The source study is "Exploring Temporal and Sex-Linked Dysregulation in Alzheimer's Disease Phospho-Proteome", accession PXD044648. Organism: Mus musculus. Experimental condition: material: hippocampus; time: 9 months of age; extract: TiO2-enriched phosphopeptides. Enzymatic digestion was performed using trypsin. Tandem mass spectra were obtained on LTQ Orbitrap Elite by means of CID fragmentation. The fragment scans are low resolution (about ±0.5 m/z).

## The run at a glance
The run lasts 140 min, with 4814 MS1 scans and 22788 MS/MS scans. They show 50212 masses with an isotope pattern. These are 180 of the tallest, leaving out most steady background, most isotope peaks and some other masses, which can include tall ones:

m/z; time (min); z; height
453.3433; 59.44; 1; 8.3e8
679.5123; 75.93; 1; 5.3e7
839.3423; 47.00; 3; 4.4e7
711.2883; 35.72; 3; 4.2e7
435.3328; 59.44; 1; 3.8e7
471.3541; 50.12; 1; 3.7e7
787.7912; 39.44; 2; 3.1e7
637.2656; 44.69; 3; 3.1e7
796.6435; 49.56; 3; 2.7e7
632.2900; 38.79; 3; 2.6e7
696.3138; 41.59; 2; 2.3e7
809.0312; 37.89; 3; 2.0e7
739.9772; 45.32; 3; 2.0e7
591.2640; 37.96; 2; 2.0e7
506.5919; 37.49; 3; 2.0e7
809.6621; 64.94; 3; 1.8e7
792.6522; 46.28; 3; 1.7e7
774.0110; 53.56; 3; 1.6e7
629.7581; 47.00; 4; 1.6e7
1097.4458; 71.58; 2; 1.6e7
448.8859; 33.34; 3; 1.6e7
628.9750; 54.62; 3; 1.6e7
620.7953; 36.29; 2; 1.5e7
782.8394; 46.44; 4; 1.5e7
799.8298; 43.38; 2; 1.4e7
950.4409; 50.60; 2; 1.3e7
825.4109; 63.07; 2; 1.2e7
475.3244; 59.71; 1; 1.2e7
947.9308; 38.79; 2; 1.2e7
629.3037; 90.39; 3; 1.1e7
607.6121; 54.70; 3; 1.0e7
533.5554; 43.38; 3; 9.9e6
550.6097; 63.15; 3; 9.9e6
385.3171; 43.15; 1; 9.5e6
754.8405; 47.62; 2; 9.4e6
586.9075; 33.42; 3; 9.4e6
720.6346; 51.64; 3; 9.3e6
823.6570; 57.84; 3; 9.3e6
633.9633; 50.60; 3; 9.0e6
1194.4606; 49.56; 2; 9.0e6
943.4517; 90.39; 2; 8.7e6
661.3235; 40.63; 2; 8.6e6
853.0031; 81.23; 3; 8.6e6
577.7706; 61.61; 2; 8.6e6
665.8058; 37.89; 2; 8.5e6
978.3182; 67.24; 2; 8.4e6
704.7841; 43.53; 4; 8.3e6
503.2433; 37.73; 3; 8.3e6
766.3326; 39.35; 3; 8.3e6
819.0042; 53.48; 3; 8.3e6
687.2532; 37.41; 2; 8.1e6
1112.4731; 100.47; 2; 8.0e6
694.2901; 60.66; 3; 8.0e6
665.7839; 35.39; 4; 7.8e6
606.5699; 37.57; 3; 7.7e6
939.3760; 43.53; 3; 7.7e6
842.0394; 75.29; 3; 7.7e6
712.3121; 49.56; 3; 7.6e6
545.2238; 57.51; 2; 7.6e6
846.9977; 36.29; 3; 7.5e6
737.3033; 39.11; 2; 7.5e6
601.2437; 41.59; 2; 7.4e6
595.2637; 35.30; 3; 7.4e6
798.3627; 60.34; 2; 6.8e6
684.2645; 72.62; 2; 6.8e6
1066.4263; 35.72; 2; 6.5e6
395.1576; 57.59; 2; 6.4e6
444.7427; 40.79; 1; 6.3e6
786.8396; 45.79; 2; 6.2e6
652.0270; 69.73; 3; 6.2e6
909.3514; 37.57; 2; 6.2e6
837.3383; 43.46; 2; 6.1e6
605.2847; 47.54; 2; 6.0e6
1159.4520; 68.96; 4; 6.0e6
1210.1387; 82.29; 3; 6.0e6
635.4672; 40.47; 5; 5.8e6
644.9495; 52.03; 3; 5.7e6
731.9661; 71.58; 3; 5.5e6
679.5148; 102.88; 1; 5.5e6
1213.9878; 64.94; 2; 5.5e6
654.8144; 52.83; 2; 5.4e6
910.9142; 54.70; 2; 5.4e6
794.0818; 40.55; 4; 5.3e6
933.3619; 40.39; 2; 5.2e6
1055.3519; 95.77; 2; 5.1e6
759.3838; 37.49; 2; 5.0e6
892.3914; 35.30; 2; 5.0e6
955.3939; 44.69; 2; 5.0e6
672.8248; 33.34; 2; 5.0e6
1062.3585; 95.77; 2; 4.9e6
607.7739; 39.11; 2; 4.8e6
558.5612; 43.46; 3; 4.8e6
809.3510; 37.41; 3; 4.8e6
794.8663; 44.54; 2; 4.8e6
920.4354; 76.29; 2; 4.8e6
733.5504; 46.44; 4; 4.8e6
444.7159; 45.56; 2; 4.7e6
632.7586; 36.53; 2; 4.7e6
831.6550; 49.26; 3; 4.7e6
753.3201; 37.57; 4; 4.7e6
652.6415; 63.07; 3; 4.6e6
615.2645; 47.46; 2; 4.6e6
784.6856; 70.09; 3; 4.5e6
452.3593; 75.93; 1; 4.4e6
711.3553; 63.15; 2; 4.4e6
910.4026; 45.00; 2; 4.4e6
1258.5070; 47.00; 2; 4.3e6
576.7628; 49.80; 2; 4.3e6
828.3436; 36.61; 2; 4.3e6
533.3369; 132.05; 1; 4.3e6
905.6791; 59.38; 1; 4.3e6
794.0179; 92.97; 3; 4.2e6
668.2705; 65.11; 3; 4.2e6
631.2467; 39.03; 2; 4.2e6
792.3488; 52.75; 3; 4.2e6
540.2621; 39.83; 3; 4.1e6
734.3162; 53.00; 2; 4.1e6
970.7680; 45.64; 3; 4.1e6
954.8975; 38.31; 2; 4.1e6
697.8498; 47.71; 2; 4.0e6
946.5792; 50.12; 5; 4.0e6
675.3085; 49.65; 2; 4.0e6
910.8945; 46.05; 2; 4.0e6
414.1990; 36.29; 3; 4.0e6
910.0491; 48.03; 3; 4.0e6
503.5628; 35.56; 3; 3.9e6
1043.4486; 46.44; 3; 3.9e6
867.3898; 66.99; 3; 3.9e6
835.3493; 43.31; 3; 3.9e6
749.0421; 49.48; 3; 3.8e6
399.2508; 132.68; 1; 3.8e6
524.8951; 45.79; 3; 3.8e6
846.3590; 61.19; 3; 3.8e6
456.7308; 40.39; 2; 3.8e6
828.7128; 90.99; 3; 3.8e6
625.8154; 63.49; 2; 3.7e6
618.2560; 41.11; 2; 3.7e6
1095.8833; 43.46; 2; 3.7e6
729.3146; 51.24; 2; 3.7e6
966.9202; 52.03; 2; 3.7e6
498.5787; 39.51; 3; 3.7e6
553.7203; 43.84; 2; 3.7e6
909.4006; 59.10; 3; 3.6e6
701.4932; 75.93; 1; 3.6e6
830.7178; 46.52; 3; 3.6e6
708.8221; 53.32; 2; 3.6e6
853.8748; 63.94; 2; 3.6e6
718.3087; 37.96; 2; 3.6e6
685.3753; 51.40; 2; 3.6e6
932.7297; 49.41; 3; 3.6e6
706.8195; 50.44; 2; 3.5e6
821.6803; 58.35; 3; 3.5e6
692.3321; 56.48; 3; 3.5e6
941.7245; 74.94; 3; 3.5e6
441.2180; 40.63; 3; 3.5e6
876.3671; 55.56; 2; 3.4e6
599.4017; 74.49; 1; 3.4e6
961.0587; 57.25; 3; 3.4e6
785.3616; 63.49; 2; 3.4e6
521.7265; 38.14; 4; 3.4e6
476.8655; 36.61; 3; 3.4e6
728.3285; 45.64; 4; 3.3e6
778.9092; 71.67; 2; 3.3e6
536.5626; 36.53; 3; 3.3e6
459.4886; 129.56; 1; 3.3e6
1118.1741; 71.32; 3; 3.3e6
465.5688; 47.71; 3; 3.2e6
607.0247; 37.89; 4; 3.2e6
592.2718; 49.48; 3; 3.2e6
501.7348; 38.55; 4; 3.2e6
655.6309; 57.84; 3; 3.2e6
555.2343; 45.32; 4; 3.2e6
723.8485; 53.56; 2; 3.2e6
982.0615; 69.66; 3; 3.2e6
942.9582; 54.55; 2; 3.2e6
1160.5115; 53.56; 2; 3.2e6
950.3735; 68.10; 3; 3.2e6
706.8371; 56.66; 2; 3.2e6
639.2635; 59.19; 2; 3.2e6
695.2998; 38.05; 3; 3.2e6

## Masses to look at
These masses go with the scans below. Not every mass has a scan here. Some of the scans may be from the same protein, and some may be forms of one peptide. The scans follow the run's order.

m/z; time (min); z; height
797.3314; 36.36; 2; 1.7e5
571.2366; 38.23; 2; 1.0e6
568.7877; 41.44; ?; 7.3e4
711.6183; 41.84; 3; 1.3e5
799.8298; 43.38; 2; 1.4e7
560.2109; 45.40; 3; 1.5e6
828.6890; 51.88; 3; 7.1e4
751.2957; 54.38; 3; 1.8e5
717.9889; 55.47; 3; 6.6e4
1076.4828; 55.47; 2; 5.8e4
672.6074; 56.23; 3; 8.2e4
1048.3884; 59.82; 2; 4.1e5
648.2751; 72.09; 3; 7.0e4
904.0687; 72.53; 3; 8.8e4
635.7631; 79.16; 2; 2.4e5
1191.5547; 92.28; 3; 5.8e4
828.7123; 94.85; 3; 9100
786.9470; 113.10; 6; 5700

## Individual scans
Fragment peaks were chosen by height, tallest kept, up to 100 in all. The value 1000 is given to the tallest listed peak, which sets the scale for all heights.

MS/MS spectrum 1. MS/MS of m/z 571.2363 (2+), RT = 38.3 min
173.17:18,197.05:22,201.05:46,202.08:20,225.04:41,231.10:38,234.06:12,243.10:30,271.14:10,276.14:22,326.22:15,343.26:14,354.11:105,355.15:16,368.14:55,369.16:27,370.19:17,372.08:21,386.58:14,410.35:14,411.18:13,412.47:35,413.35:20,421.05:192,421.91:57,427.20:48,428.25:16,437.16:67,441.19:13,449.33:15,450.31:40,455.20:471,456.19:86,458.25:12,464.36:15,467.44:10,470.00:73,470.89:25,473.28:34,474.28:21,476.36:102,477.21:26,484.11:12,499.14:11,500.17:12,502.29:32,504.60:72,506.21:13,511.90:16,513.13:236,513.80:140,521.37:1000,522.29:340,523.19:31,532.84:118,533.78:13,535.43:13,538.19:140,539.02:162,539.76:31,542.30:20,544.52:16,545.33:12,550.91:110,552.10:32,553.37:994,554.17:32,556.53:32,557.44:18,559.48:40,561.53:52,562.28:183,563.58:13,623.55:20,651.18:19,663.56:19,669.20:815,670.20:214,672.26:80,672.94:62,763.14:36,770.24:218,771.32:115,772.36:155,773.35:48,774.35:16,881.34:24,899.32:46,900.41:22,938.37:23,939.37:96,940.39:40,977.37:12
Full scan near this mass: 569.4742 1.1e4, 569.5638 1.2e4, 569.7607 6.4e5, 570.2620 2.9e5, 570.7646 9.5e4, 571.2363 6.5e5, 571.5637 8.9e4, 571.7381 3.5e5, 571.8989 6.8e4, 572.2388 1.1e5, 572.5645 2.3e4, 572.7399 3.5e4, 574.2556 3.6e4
Labelled peaks:
276.14 y2 +EK
669.20 y5 +PS[Phospho]E
770.24 y6 +T
899.32 y7 +E
450.31 y7++
243.10 b2 +EL
372.08 b3 +E
473.28 b4 +T
672.26 y6-H3PO4
881.34 y7-H2O
225.04 b2-H2O
354.11 b3-H2O
455.20 b4-H2O
542.30 a5
562.28 p-H2O++
355.15 b3-H2O iso1
456.19 b4-H2O iso1
670.20 y5 iso1
771.32 y6 iso1
900.41 y7 iso1
Candidate sequences:
1. ELETPS[Phospho]EEK | strong
Source protein: Brevican core protein (Bcan, Q61361)

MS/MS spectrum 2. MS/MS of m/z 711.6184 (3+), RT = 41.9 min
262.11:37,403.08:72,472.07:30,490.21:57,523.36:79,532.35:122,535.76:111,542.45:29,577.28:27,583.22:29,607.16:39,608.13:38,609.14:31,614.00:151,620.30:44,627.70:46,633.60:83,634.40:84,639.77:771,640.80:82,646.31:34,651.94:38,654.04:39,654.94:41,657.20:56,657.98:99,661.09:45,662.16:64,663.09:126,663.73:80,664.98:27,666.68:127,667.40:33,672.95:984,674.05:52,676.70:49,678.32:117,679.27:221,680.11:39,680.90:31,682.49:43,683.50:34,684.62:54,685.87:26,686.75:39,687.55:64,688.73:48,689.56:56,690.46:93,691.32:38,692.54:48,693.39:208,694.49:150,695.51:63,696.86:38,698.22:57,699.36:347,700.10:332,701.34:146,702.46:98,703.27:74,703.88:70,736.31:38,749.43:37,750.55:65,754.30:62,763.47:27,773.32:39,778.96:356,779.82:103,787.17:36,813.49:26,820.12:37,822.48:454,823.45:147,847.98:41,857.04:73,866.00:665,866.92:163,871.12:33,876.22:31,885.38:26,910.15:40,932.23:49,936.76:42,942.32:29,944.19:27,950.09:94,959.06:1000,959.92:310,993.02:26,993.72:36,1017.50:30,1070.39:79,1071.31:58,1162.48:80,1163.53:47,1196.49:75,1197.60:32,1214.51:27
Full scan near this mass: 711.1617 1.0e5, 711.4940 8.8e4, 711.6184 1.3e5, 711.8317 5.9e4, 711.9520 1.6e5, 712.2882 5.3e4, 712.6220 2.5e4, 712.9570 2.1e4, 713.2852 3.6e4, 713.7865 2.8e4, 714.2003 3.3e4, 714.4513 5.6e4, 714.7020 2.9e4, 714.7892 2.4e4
Labelled peaks:
1070.39 y10
535.76 y10++
614.00 y11++ +R
778.96 y15++
822.48 y16++ +S
866.00 y17++ +S
959.06 y18++ +W
639.77 y18+++
678.32 y19+++ +D
403.08 b3 +TDW
490.21 b4 +S
577.28 b5 +S
634.40 b6 +G
532.35 b10++
950.09 y18-H2O++
679.27 p-H3PO4+++
1071.31 y10 iso1
Candidate sequences:
1. TDWSSGDASRPSSDSADS[Phospho]PK | moderate
2. TDWSSGDASRPSSDS[Phospho]ADSPK | very weak
3. TDWSSGDASRPSS[Phospho]DSADSPK | very weak
Source protein: Rho guanine nucleotide exchange factor 12 (Arhgef12, F8VQN6)

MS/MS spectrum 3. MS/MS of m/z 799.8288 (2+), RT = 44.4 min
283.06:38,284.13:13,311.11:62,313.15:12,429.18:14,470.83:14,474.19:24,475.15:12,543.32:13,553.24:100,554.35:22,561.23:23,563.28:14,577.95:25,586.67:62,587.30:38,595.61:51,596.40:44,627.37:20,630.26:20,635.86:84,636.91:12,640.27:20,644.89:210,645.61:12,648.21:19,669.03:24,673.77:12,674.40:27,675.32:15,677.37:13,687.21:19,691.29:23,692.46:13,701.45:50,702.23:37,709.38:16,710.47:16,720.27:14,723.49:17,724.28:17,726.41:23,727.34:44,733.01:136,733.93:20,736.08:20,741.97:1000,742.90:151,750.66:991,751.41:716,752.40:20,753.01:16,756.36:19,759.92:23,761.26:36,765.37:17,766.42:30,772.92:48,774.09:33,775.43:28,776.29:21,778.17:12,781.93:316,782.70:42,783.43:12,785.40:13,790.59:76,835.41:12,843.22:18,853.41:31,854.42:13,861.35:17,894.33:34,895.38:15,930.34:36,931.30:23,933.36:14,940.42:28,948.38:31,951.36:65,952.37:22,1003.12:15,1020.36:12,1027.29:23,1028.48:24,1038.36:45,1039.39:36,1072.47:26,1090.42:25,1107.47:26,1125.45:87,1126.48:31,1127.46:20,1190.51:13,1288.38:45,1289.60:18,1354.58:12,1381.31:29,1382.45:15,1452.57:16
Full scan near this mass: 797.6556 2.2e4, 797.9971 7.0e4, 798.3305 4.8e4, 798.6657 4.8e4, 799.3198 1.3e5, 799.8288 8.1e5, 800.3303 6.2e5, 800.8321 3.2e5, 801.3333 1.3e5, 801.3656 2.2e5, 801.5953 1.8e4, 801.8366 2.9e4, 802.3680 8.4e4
Labelled peaks:
553.24 y5
640.27 y6 +S
727.34 y7 +S
894.33 y8 +S[Phospho]
951.36 y9 +G
1038.36 y10 +S
1125.45 y11 +S
644.89 y12++ +Y
726.41 y13++ +Y
311.11 b2 +FY
474.19 b3 +Y
561.23 b4 +S
853.41 y9-H3PO4
940.42 y10-H3PO4
1107.47 y11-H2O
1190.51 y12-H3PO4
635.86 y12-H2O++
861.35 b8-H3PO4
948.38 b9-H3PO4
1354.58 b13-H3PO4
283.06 a2
750.66 p-H3PO4++
554.35 y5 iso1
854.42 y9-H3PO4 iso1
895.38 y8 iso1
952.37 y9 iso1
1039.39 y10 iso1
1126.48 y11 iso1
Candidate sequences:
1. FYYSSGS[Phospho]SSPTHAK | weak
2. FYYSSGSSS[Phospho]PTHAK | very weak
Source protein: Claudin-11 (Cldn11, Q60771)

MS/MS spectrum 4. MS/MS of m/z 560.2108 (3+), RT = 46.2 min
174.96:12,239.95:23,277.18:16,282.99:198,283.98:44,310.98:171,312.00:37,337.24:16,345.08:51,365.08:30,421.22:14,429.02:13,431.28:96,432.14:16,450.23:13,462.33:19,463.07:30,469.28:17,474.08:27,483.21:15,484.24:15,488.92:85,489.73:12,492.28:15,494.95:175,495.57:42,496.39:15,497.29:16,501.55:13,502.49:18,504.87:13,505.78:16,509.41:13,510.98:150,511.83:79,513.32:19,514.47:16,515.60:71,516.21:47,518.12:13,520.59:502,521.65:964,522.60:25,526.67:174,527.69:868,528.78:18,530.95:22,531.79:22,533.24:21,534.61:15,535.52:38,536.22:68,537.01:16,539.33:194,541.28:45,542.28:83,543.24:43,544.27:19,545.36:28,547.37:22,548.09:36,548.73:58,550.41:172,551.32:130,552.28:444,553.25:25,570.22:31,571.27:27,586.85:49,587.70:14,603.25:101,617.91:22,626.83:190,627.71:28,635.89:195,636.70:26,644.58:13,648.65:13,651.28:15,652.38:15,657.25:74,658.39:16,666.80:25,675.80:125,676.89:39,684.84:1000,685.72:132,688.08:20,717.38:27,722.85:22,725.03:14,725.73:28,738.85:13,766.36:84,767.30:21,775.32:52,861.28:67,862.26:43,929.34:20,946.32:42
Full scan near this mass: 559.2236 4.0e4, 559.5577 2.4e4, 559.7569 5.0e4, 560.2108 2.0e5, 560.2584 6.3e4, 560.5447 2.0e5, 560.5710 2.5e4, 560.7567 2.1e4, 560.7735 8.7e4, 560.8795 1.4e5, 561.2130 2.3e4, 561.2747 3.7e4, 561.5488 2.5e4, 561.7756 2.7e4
Labelled peaks:
516.21 y9++
684.84 y12++ +YSS
766.36 y13++ +Y
310.98 b2 +FY
474.08 b3 +Y
510.98 y10-H3PO4++
635.89 y12-H3PO4++
675.80 y12-H2O++
861.28 b8-H3PO4
431.28 b8-H3PO4++
603.25 y11++ or b10-H2O++
527.69 p-H3PO4+++
862.26 b8-H3PO4 iso1
Candidate sequences:
1. FYYSSGS[Phospho]SS[Phospho]PTHAK | weak
2. FYYSSGSS[Phospho]S[Phospho]PTHAK | very weak
3. FYYSS[Phospho]GSSS[Phospho]PTHAK | very weak
Source protein: Claudin-11 (Cldn11, Q60771), if the peptide is right

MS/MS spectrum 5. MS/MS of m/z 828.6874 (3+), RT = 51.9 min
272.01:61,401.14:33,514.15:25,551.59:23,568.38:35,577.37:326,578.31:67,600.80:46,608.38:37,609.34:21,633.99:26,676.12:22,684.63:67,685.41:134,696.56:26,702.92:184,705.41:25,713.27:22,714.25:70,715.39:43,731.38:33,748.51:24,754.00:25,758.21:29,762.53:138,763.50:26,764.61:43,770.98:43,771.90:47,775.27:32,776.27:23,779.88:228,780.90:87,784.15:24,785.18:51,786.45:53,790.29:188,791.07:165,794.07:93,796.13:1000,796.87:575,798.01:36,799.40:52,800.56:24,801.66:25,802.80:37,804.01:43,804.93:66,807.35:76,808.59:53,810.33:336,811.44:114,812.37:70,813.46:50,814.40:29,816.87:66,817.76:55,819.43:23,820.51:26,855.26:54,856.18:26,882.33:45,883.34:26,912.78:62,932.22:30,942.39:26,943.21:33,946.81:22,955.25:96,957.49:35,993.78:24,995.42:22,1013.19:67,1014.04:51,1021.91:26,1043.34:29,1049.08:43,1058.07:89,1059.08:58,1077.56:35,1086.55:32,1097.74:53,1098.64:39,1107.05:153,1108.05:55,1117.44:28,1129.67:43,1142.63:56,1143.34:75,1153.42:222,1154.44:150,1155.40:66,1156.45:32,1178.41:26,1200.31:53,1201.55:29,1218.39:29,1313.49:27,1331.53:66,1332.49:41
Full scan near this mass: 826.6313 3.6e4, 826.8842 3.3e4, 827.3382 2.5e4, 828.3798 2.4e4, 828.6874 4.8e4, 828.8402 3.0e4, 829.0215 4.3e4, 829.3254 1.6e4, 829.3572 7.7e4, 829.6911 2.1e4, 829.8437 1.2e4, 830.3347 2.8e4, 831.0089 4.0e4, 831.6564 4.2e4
Labelled peaks:
401.14 y3 +EPR
942.39 y8
1153.42 y10 +PN
577.37 y10++
775.27 b6
1117.44 b9 +NVE
1218.39 b10 +T
1331.53 b11 +I
1107.05 b19++
1058.07 b19-H3PO4++
796.13 p-H3PO4+++
1154.44 y10 iso1
1332.49 b11 iso1
Candidate sequences:
1. KYS[Phospho]NSDNVETIPNSGHMEEPR | weak
2. KY[Phospho]SNSDNVETIPNSGHMEEPR | very weak
3. KYSNS[Phospho]DNVETIPNSGHMEEPR | very weak
Source protein: Metabotropic glycine receptor (Gpr158, Q8C419)

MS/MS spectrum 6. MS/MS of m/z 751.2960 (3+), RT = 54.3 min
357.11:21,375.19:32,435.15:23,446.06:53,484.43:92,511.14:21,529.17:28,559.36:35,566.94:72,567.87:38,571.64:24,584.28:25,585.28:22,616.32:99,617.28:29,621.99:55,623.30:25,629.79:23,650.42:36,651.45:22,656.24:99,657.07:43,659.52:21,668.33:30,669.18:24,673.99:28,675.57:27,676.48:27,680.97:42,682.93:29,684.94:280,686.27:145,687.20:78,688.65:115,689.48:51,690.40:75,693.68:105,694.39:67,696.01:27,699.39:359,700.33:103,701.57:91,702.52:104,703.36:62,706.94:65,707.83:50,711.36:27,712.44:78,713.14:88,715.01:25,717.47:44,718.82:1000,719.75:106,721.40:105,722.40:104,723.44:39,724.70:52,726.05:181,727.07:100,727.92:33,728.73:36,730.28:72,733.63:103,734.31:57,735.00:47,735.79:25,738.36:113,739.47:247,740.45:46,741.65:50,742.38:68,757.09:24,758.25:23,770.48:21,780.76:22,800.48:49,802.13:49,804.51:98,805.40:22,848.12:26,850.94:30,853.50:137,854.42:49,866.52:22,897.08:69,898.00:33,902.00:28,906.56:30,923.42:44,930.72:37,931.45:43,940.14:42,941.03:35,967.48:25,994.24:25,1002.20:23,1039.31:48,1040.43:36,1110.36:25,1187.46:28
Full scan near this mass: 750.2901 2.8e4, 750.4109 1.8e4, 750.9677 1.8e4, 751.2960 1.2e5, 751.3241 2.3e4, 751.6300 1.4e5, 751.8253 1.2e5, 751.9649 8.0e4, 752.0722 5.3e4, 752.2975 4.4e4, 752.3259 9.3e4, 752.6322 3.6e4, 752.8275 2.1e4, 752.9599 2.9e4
Labelled peaks:
967.48 y8
484.43 y8++
853.50 y14++
688.65 y18+++
686.27 y6-NH3
1187.46 b12-H3PO4
616.32 y10++ or a7
656.24 y18-H3PO4+++ or y17+++
699.39 y12-H3PO4++ or y11++
739.47 y12-H2O++ or b8-H2O
804.51 y14-H3PO4++ or y13++
718.82 p-H3PO4+++
687.20 y6-NH3 iso1
Candidate sequences:
1. MGPSSSPIPS[Phospho]PS[Phospho]PS[Phospho]PTDSKR | moderate
2. MGPSSSPIPS[Phospho]PS[Phospho]PSPTDS[Phospho]KR | very weak
Source protein: Protein kinase C gamma type (Prkcg, P63318)

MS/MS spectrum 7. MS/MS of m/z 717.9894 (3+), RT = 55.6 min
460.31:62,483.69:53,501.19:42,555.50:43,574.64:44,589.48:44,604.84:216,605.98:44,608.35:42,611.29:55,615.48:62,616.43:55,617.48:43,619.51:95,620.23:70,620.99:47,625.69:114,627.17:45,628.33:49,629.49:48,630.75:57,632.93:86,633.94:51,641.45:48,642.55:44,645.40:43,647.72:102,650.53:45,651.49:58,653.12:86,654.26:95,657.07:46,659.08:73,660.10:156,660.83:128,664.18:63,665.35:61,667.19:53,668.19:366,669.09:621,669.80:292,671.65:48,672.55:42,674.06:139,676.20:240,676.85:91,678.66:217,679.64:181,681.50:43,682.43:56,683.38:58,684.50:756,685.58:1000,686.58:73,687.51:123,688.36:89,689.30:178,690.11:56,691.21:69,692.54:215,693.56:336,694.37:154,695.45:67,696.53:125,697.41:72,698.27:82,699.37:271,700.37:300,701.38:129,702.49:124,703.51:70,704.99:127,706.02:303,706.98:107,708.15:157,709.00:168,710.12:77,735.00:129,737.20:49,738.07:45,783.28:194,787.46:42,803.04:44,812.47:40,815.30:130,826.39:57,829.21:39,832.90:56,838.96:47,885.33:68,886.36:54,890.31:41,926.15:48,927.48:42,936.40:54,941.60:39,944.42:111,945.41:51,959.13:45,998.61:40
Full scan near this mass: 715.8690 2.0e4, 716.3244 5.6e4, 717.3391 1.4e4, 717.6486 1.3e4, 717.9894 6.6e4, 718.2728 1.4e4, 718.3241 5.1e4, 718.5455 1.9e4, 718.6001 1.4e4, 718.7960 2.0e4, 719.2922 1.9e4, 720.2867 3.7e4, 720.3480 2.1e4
Labelled peaks:
627.17 y5
783.28 y7 +VG
604.84 y11++
669.09 y12++ +E
501.19 b5
815.30 b8 +DAQ
944.42 b9 +E
735.00 b14++
684.50 y13-H3PO4++ or y6
685.58 p-H3PO4+++
945.41 b9 iso1
Candidate sequences:
1. SEGVQDAQEPQSLVGS[Phospho]PSTR | strong
Source protein: Rho guanine nucleotide exchange factor 12 (Arhgef12, F8VQN6)

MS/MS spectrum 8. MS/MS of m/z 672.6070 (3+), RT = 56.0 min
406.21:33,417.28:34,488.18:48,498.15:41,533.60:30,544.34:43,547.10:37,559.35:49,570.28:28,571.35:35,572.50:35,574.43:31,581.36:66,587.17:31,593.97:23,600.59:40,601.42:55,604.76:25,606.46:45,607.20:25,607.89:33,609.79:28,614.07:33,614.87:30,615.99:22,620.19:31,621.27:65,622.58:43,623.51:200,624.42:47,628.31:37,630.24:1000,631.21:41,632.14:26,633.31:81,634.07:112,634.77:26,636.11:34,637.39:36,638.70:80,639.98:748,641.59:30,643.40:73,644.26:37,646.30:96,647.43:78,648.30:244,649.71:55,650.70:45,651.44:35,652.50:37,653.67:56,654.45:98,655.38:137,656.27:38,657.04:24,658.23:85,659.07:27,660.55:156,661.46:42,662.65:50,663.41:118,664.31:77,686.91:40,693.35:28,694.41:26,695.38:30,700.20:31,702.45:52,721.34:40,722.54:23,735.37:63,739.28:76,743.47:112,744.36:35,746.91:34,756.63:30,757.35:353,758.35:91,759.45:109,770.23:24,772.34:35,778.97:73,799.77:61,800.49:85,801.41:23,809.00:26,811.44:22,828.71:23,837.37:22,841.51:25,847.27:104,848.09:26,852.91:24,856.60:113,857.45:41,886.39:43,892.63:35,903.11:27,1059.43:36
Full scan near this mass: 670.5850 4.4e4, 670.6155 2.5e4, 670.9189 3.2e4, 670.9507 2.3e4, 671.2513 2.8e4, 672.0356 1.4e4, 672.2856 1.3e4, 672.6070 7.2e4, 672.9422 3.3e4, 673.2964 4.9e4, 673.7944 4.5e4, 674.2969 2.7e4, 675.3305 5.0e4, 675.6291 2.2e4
Labelled peaks:
630.24 y11++
757.35 b8
800.49 y8-H3PO4
646.30 b14-H3PO4++
639.98 p-H3PO4+++
758.35 b8 iso1
801.41 y8-H3PO4 iso1
Candidate sequences:
1. MGPSSSPIPS[Phospho]PSPSPTDS[Phospho]K | weak
2. MGPSSSPIPS[Phospho]PSPS[Phospho]PTDSK | very weak
3. MGPSSSPIPS[Phospho]PSPSPT[Phospho]DSK | very weak
4. MGPSSSPIPS[Phospho]PS[Phospho]PSPTDSK | very weak
Source protein: Protein kinase C gamma type (Prkcg, P63318)

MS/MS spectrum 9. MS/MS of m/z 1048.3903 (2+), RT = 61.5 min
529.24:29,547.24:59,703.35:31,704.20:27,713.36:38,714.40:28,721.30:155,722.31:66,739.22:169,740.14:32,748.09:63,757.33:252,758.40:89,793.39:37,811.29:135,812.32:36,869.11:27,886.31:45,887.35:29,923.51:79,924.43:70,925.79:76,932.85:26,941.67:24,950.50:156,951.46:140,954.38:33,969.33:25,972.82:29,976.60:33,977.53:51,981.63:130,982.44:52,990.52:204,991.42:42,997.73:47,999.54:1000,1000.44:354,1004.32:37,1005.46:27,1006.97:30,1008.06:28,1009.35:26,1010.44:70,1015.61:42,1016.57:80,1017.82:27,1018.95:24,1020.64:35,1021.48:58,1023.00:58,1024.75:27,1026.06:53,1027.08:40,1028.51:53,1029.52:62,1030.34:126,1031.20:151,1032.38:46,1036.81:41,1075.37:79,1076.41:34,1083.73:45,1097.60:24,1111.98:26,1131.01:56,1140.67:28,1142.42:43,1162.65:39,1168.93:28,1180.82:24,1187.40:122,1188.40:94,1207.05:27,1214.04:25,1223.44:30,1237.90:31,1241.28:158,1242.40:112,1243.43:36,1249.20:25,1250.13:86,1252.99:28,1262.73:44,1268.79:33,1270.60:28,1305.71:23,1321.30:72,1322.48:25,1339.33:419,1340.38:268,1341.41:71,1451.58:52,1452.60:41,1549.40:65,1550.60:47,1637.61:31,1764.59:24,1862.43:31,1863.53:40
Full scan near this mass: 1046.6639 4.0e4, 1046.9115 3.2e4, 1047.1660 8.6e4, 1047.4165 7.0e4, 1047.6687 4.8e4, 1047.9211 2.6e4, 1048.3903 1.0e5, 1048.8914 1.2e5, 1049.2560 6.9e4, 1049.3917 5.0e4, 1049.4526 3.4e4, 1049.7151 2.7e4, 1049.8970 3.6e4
Labelled peaks:
811.29 y7
1075.37 y9 +PS[Phospho]
1339.33 y11 +PS[Phospho]
954.38 y17++
757.33 b8
1021.48 b10 +PS[Phospho]
713.36 y7-H3PO4
1241.28 y11-H3PO4
1321.30 y11-H2O
739.22 b8-H2O
923.51 b10-H3PO4
1187.40 b12-H3PO4
1764.59 b17-H3PO4
999.54 p-H3PO4++
740.14 b8-H2O iso1
758.40 b8 iso1
812.32 y7 iso1
1076.41 y9 iso1
1188.40 b12-H3PO4 iso1
1322.48 y11-H2O iso1
1340.38 y11 iso1
Candidate sequences:
1. MGPSSSPIPS[Phospho]PS[Phospho]PS[Phospho]PTDSK | moderate
2. MGPSSSPIPS[Phospho]PS[Phospho]PSPTDS[Phospho]K | very weak
3. MGPSSSPIPS[Phospho]PS[Phospho]PSPT[Phospho]DSK | very weak
Source protein: Protein kinase C gamma type (Prkcg, P63318)

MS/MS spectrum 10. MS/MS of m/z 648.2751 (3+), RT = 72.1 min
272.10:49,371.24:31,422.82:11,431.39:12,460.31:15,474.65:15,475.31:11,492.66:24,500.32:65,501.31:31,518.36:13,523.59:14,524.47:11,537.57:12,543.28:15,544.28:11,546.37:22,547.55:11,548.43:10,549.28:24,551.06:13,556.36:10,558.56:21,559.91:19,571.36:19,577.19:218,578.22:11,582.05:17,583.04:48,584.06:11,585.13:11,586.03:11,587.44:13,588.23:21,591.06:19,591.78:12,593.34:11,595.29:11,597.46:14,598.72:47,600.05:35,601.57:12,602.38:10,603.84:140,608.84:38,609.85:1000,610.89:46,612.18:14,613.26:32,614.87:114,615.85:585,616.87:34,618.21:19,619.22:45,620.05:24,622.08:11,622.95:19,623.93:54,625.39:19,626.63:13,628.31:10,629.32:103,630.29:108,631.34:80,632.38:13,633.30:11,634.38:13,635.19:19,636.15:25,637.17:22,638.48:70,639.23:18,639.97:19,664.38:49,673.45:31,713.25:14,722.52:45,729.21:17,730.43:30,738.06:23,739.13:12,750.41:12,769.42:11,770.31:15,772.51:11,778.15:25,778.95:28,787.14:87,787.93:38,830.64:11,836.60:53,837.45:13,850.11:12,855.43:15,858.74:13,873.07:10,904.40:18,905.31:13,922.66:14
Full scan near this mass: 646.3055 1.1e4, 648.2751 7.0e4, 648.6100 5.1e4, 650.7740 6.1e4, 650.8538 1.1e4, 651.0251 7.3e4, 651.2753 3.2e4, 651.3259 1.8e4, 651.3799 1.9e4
Labelled peaks:
272.10 y2 +PR
371.24 y3 +V
500.32 y4 +E
629.32 y5 +E
730.43 y6 +T
664.38 b6
722.52 b12++
787.14 b13++ +E
558.56 b10-H3PO4++
608.84 b11-H3PO4++
673.45 b12-H3PO4++
738.06 b13-H3PO4++
615.85 p-H3PO4+++
Candidate sequences:
1. GLLHGWS[Phospho]QSS[Phospho]TEEVPR | weak
2. GLLHGWS[Phospho]QS[Phospho]STEEVPR | very weak
3. GLLHGWSQS[Phospho]S[Phospho]TEEVPR | very weak
4. GLLHGWS[Phospho]QSST[Phospho]EEVPR | very weak
Source protein: Sorbin and SH3 domain-containing protein 2 (Sorbs2, Q3UTJ2)

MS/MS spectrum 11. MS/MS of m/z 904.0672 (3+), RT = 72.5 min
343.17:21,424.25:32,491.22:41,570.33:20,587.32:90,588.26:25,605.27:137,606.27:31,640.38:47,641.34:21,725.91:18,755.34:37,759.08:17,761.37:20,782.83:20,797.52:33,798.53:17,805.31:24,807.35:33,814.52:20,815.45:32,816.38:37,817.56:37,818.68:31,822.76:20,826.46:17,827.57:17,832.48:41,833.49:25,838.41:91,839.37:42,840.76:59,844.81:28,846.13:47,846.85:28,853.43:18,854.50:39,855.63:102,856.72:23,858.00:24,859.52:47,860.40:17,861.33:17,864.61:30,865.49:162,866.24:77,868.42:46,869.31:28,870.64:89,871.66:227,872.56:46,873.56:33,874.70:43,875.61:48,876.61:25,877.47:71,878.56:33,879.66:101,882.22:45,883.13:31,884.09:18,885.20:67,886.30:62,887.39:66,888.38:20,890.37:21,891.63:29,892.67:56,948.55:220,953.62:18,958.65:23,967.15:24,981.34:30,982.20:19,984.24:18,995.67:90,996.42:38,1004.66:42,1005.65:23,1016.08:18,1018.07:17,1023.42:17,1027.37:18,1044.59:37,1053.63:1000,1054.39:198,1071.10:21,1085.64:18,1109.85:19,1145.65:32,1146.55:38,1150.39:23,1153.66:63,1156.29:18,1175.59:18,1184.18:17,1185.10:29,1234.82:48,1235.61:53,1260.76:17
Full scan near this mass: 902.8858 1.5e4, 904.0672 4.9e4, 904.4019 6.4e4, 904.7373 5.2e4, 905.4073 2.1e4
Labelled peaks:
343.17 y3 +APR
640.38 y6 +PAE
755.34 y7 +D
981.34 y9 +PE
782.83 y16++
948.55 y19++ +SED
1053.63 y21++ +PI
1153.66 y23++ +SI
605.27 b6
815.45 b8 +PI
1146.55 b11 +SED
865.49 b18++
587.32 b6-H2O
871.66 p-H3PO4+++
588.26 b6-H2O iso1
606.27 b6 iso1
641.34 y6 iso1
982.20 y9 iso1
Candidate sequences:
1. GAIYSIPISEDGGGGS[Phospho]STPEDPAEAPR | weak
2. GAIYSIPISEDGGGGSS[Phospho]TPEDPAEAPR | very weak
3. GAIYSIPISEDGGGGSST[Phospho]PEDPAEAPR | very weak
Source protein: Brevican core protein (Bcan, Q61361)

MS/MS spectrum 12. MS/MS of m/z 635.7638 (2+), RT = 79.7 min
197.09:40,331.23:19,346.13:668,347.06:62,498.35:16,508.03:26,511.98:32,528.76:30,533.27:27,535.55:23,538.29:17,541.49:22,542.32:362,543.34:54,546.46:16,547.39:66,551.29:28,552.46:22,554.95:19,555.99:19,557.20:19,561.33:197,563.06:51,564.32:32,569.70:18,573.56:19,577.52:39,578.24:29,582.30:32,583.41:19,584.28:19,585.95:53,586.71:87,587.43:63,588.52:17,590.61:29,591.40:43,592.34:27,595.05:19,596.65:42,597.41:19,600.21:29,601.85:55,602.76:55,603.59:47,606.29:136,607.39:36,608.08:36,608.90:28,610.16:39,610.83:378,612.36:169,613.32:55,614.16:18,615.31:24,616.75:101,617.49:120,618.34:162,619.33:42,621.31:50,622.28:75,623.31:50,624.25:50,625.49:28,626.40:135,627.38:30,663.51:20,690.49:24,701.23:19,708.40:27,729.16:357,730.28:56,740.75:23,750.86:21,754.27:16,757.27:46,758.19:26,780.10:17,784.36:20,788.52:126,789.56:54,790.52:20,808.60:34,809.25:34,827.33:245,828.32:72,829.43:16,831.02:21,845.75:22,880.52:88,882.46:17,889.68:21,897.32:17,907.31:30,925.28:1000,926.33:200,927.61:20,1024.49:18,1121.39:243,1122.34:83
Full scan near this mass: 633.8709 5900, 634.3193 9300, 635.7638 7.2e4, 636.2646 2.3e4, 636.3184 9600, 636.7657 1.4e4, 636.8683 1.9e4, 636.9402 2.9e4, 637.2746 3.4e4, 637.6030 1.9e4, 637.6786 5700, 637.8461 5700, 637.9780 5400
Labelled peaks:
346.13 y3 +PVM
542.32 y5 +PV
729.16 b6
925.28 b8 +PV
1121.39 b10 +PV
827.33 b8-H3PO4
907.31 b8-H2O
586.71 p-H3PO4++
543.34 y5 iso1
730.28 b6 iso1
828.32 b8-H3PO4 iso1
926.33 b8 iso1
1122.34 b10 iso1
Candidate sequences:
1. S[Phospho]PTS[Phospho]PVPVPVM | weak
2. SPT[Phospho]S[Phospho]PVPVPVM | very weak
3. S[Phospho]PT[Phospho]SPVPVPVM | very weak
Source protein: Protein kinase C gamma type (Prkcg, P63318)

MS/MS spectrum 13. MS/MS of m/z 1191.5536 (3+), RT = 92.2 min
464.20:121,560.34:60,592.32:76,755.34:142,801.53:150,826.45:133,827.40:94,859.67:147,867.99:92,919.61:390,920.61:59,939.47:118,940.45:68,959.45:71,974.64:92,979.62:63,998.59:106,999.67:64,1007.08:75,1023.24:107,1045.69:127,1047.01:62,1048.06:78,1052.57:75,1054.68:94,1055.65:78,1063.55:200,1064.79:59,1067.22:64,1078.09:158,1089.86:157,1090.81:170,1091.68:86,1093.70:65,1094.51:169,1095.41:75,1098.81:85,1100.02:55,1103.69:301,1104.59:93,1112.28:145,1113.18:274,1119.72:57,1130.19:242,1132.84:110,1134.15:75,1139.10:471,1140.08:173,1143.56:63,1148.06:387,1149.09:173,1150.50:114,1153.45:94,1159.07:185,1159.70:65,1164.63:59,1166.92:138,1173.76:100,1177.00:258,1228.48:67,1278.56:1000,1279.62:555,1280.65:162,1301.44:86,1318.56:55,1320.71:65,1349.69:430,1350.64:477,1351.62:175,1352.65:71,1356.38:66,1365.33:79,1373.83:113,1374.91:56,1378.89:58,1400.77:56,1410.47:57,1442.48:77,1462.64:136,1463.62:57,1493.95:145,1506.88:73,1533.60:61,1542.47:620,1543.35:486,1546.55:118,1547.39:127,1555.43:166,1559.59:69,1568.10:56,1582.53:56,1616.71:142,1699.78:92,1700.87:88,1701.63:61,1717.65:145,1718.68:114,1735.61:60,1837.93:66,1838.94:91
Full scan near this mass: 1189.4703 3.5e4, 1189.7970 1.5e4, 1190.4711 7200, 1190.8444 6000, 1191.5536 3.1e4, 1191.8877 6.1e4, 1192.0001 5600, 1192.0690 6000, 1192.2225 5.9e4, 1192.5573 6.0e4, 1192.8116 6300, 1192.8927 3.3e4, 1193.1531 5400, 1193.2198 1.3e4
Labelled peaks:
464.20 y4
592.32 y5 +Q
755.34 y6 +Y
826.45 y7 +A
939.47 y8 +I
1052.57 y9 +I
1278.56 y11 +PE
1349.69 y12 +A
1462.64 y13 +I
1837.93 y16 +PDY
919.61 y16++
998.59 y18++ +GT
1493.95 y26++
1542.47 y27++ +P
1735.61 b15
974.64 b17++ +PD
1112.28 b19++ +YI
1148.06 b20++ +A
1555.43 b27++
1164.63 y10-NH3
1559.59 b13-H2O
1717.65 b15-H2O
867.99 b16-H3PO4++
1007.08 b18-H3PO4++
1047.01 b18-H2O++
1063.55 b19-H3PO4++
1103.69 b19-H2O++
1139.10 b20-H2O++
1442.48 b26-H3PO4++
1616.71 b14-H2O or y29-H3PO4++
1159.07 p-H3PO4+++
940.45 y8 iso1
1279.62 y11 iso1
1463.62 y13 iso1
1718.68 b15-H2O iso1
1838.94 y16 iso1
Candidate sequences:
1. ENVFPGS[Phospho]TTRTFC[Carbamidomethyl]GTPDYIAPEIIAYQPYGK | moderate
2. ENVFPGST[Phospho]TRTFC[Carbamidomethyl]GTPDYIAPEIIAYQPYGK | very weak
3. ENVFPGSTT[Phospho]RTFC[Carbamidomethyl]GTPDYIAPEIIAYQPYGK | very weak
4. ENVFPGSTTRT[Phospho]FC[Carbamidomethyl]GTPDYIAPEIIAYQPYGK | very weak
Source protein: Protein kinase C gamma type (Prkcg, P63318)

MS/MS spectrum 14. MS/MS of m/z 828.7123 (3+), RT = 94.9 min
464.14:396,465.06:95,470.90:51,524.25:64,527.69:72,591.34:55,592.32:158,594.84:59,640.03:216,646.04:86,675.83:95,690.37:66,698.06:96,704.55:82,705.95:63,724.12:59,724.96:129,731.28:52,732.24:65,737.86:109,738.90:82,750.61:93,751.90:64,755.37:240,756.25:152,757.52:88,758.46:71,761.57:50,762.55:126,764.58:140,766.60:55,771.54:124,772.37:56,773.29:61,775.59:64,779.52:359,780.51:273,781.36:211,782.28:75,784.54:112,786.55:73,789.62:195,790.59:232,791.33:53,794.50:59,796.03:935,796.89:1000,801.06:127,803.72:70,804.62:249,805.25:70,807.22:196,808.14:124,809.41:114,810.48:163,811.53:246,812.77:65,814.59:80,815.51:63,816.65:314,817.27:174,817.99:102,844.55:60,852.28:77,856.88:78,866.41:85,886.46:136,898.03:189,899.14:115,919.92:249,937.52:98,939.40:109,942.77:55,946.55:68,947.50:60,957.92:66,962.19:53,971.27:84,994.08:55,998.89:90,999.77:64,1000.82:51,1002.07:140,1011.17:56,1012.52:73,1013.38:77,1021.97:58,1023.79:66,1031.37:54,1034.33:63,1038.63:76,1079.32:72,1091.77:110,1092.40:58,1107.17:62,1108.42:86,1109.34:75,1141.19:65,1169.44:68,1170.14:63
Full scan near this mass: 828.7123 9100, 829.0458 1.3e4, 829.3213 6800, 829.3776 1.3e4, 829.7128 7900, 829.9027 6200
Labelled peaks:
464.14 y4
592.32 y5 +Q
755.37 y6 +Y
939.40 y8 +IA
591.34 y10++ +EI
640.03 y11++ +P
675.83 y12++ +A
1038.63 y18++
809.41 y7-NH3
816.65 b15-H3PO4++
898.03 b16-H3PO4++
796.03 p-H3PO4+++
465.06 y4 iso1
756.25 y6 iso1
Candidate sequences:
1. TFC[Carbamidomethyl]GT[Phospho]PDYIAPEIIAYQPYGK | weak
2. T[Phospho]FC[Carbamidomethyl]GTPDYIAPEIIAYQPYGK | weak
Source protein: Protein kinase C gamma type (Prkcg, P63318) (or a close relative)

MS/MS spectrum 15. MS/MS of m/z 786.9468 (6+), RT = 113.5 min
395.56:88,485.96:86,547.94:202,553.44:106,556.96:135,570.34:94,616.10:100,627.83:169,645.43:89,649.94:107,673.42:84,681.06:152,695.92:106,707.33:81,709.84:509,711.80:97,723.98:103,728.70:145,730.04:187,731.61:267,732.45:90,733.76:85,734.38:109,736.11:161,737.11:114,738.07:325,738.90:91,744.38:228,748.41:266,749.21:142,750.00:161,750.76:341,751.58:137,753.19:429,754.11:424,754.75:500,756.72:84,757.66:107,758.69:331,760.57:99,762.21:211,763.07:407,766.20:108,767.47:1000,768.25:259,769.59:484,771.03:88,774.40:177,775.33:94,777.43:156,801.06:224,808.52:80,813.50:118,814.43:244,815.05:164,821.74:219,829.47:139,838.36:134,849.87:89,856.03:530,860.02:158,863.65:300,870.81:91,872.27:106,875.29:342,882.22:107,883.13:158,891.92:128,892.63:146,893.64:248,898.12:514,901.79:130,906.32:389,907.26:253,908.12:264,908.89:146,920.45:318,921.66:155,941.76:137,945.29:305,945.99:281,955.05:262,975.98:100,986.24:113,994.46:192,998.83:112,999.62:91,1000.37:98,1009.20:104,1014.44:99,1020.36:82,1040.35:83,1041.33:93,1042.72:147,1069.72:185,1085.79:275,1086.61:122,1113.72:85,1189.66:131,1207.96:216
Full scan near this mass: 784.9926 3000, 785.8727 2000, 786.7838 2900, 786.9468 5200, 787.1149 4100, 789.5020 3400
Labelled peaks: nothing assigned
Candidate sequences: no confident match

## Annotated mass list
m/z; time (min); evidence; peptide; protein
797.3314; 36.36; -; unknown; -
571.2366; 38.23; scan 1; ELETPS[Phospho]EEK; Bcan
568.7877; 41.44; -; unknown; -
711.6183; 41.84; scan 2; TDWSSGDASRPSSDSADS[Phospho]PK (site uncertain); Arhgef12
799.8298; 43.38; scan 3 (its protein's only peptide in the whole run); FYYSSGS[Phospho]SSPTHAK (site uncertain); Cldn11 (rests on one peptide)
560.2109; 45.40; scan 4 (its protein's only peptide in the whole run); FYYSSGS[Phospho]SS[Phospho]PTHAK (only a guess); Cldn11, if the peptide is right (rests on one peptide)
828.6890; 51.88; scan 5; KYS[Phospho]NSDNVETIPNSGHMEEPR (site uncertain); Gpr158
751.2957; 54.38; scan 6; MGPSSSPIPS[Phospho]PS[Phospho]PS[Phospho]PTDSKR (site uncertain); Prkcg
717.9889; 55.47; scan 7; SEGVQDAQEPQSLVGS[Phospho]PSTR; Arhgef12
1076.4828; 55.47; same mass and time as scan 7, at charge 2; SEGVQDAQEPQSLVGS[Phospho]PSTR; Arhgef12
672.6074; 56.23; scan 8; MGPSSSPIPS[Phospho]PSPSPTDS[Phospho]K (site uncertain); Prkcg
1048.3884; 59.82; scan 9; MGPSSSPIPS[Phospho]PS[Phospho]PS[Phospho]PTDSK (site uncertain); Prkcg
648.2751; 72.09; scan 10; GLLHGWS[Phospho]QSS[Phospho]TEEVPR (site uncertain); Sorbs2
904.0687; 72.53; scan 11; GAIYSIPISEDGGGGS[Phospho]STPEDPAEAPR (site uncertain); Bcan
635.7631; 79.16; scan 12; S[Phospho]PTS[Phospho]PVPVPVM (site uncertain); Prkcg
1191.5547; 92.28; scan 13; ENVFPGS[Phospho]TTRTFC[Carbamidomethyl]GTPDYIAPEIIAYQPYGK (site uncertain); Prkcg
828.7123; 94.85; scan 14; TFC[Carbamidomethyl]GT[Phospho]PDYIAPEIIAYQPYGK (site uncertain); Prkcg (or a close relative)
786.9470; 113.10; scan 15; unknown; -

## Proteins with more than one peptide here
- Scans 1 and 11: 2 peptides of Brevican core protein (Bcan, Q61361). These scans cover residues 398-424 and 582-590 of its 883 residues.
- Scans 2 and 7: 2 peptides of Rho guanine nucleotide exchange factor 12 (Arhgef12, F8VQN6). These scans cover residues 292-311 and 327-346 of its 1544 residues.
- Scans 6, 8, 9, 12, 13 and 14: 5 peptides of Protein kinase C gamma type (Prkcg, P63318). These scans cover residues 317-336, 504-534 and 687-697 of its 697 residues. 1 of the peptides could also come from a close relative.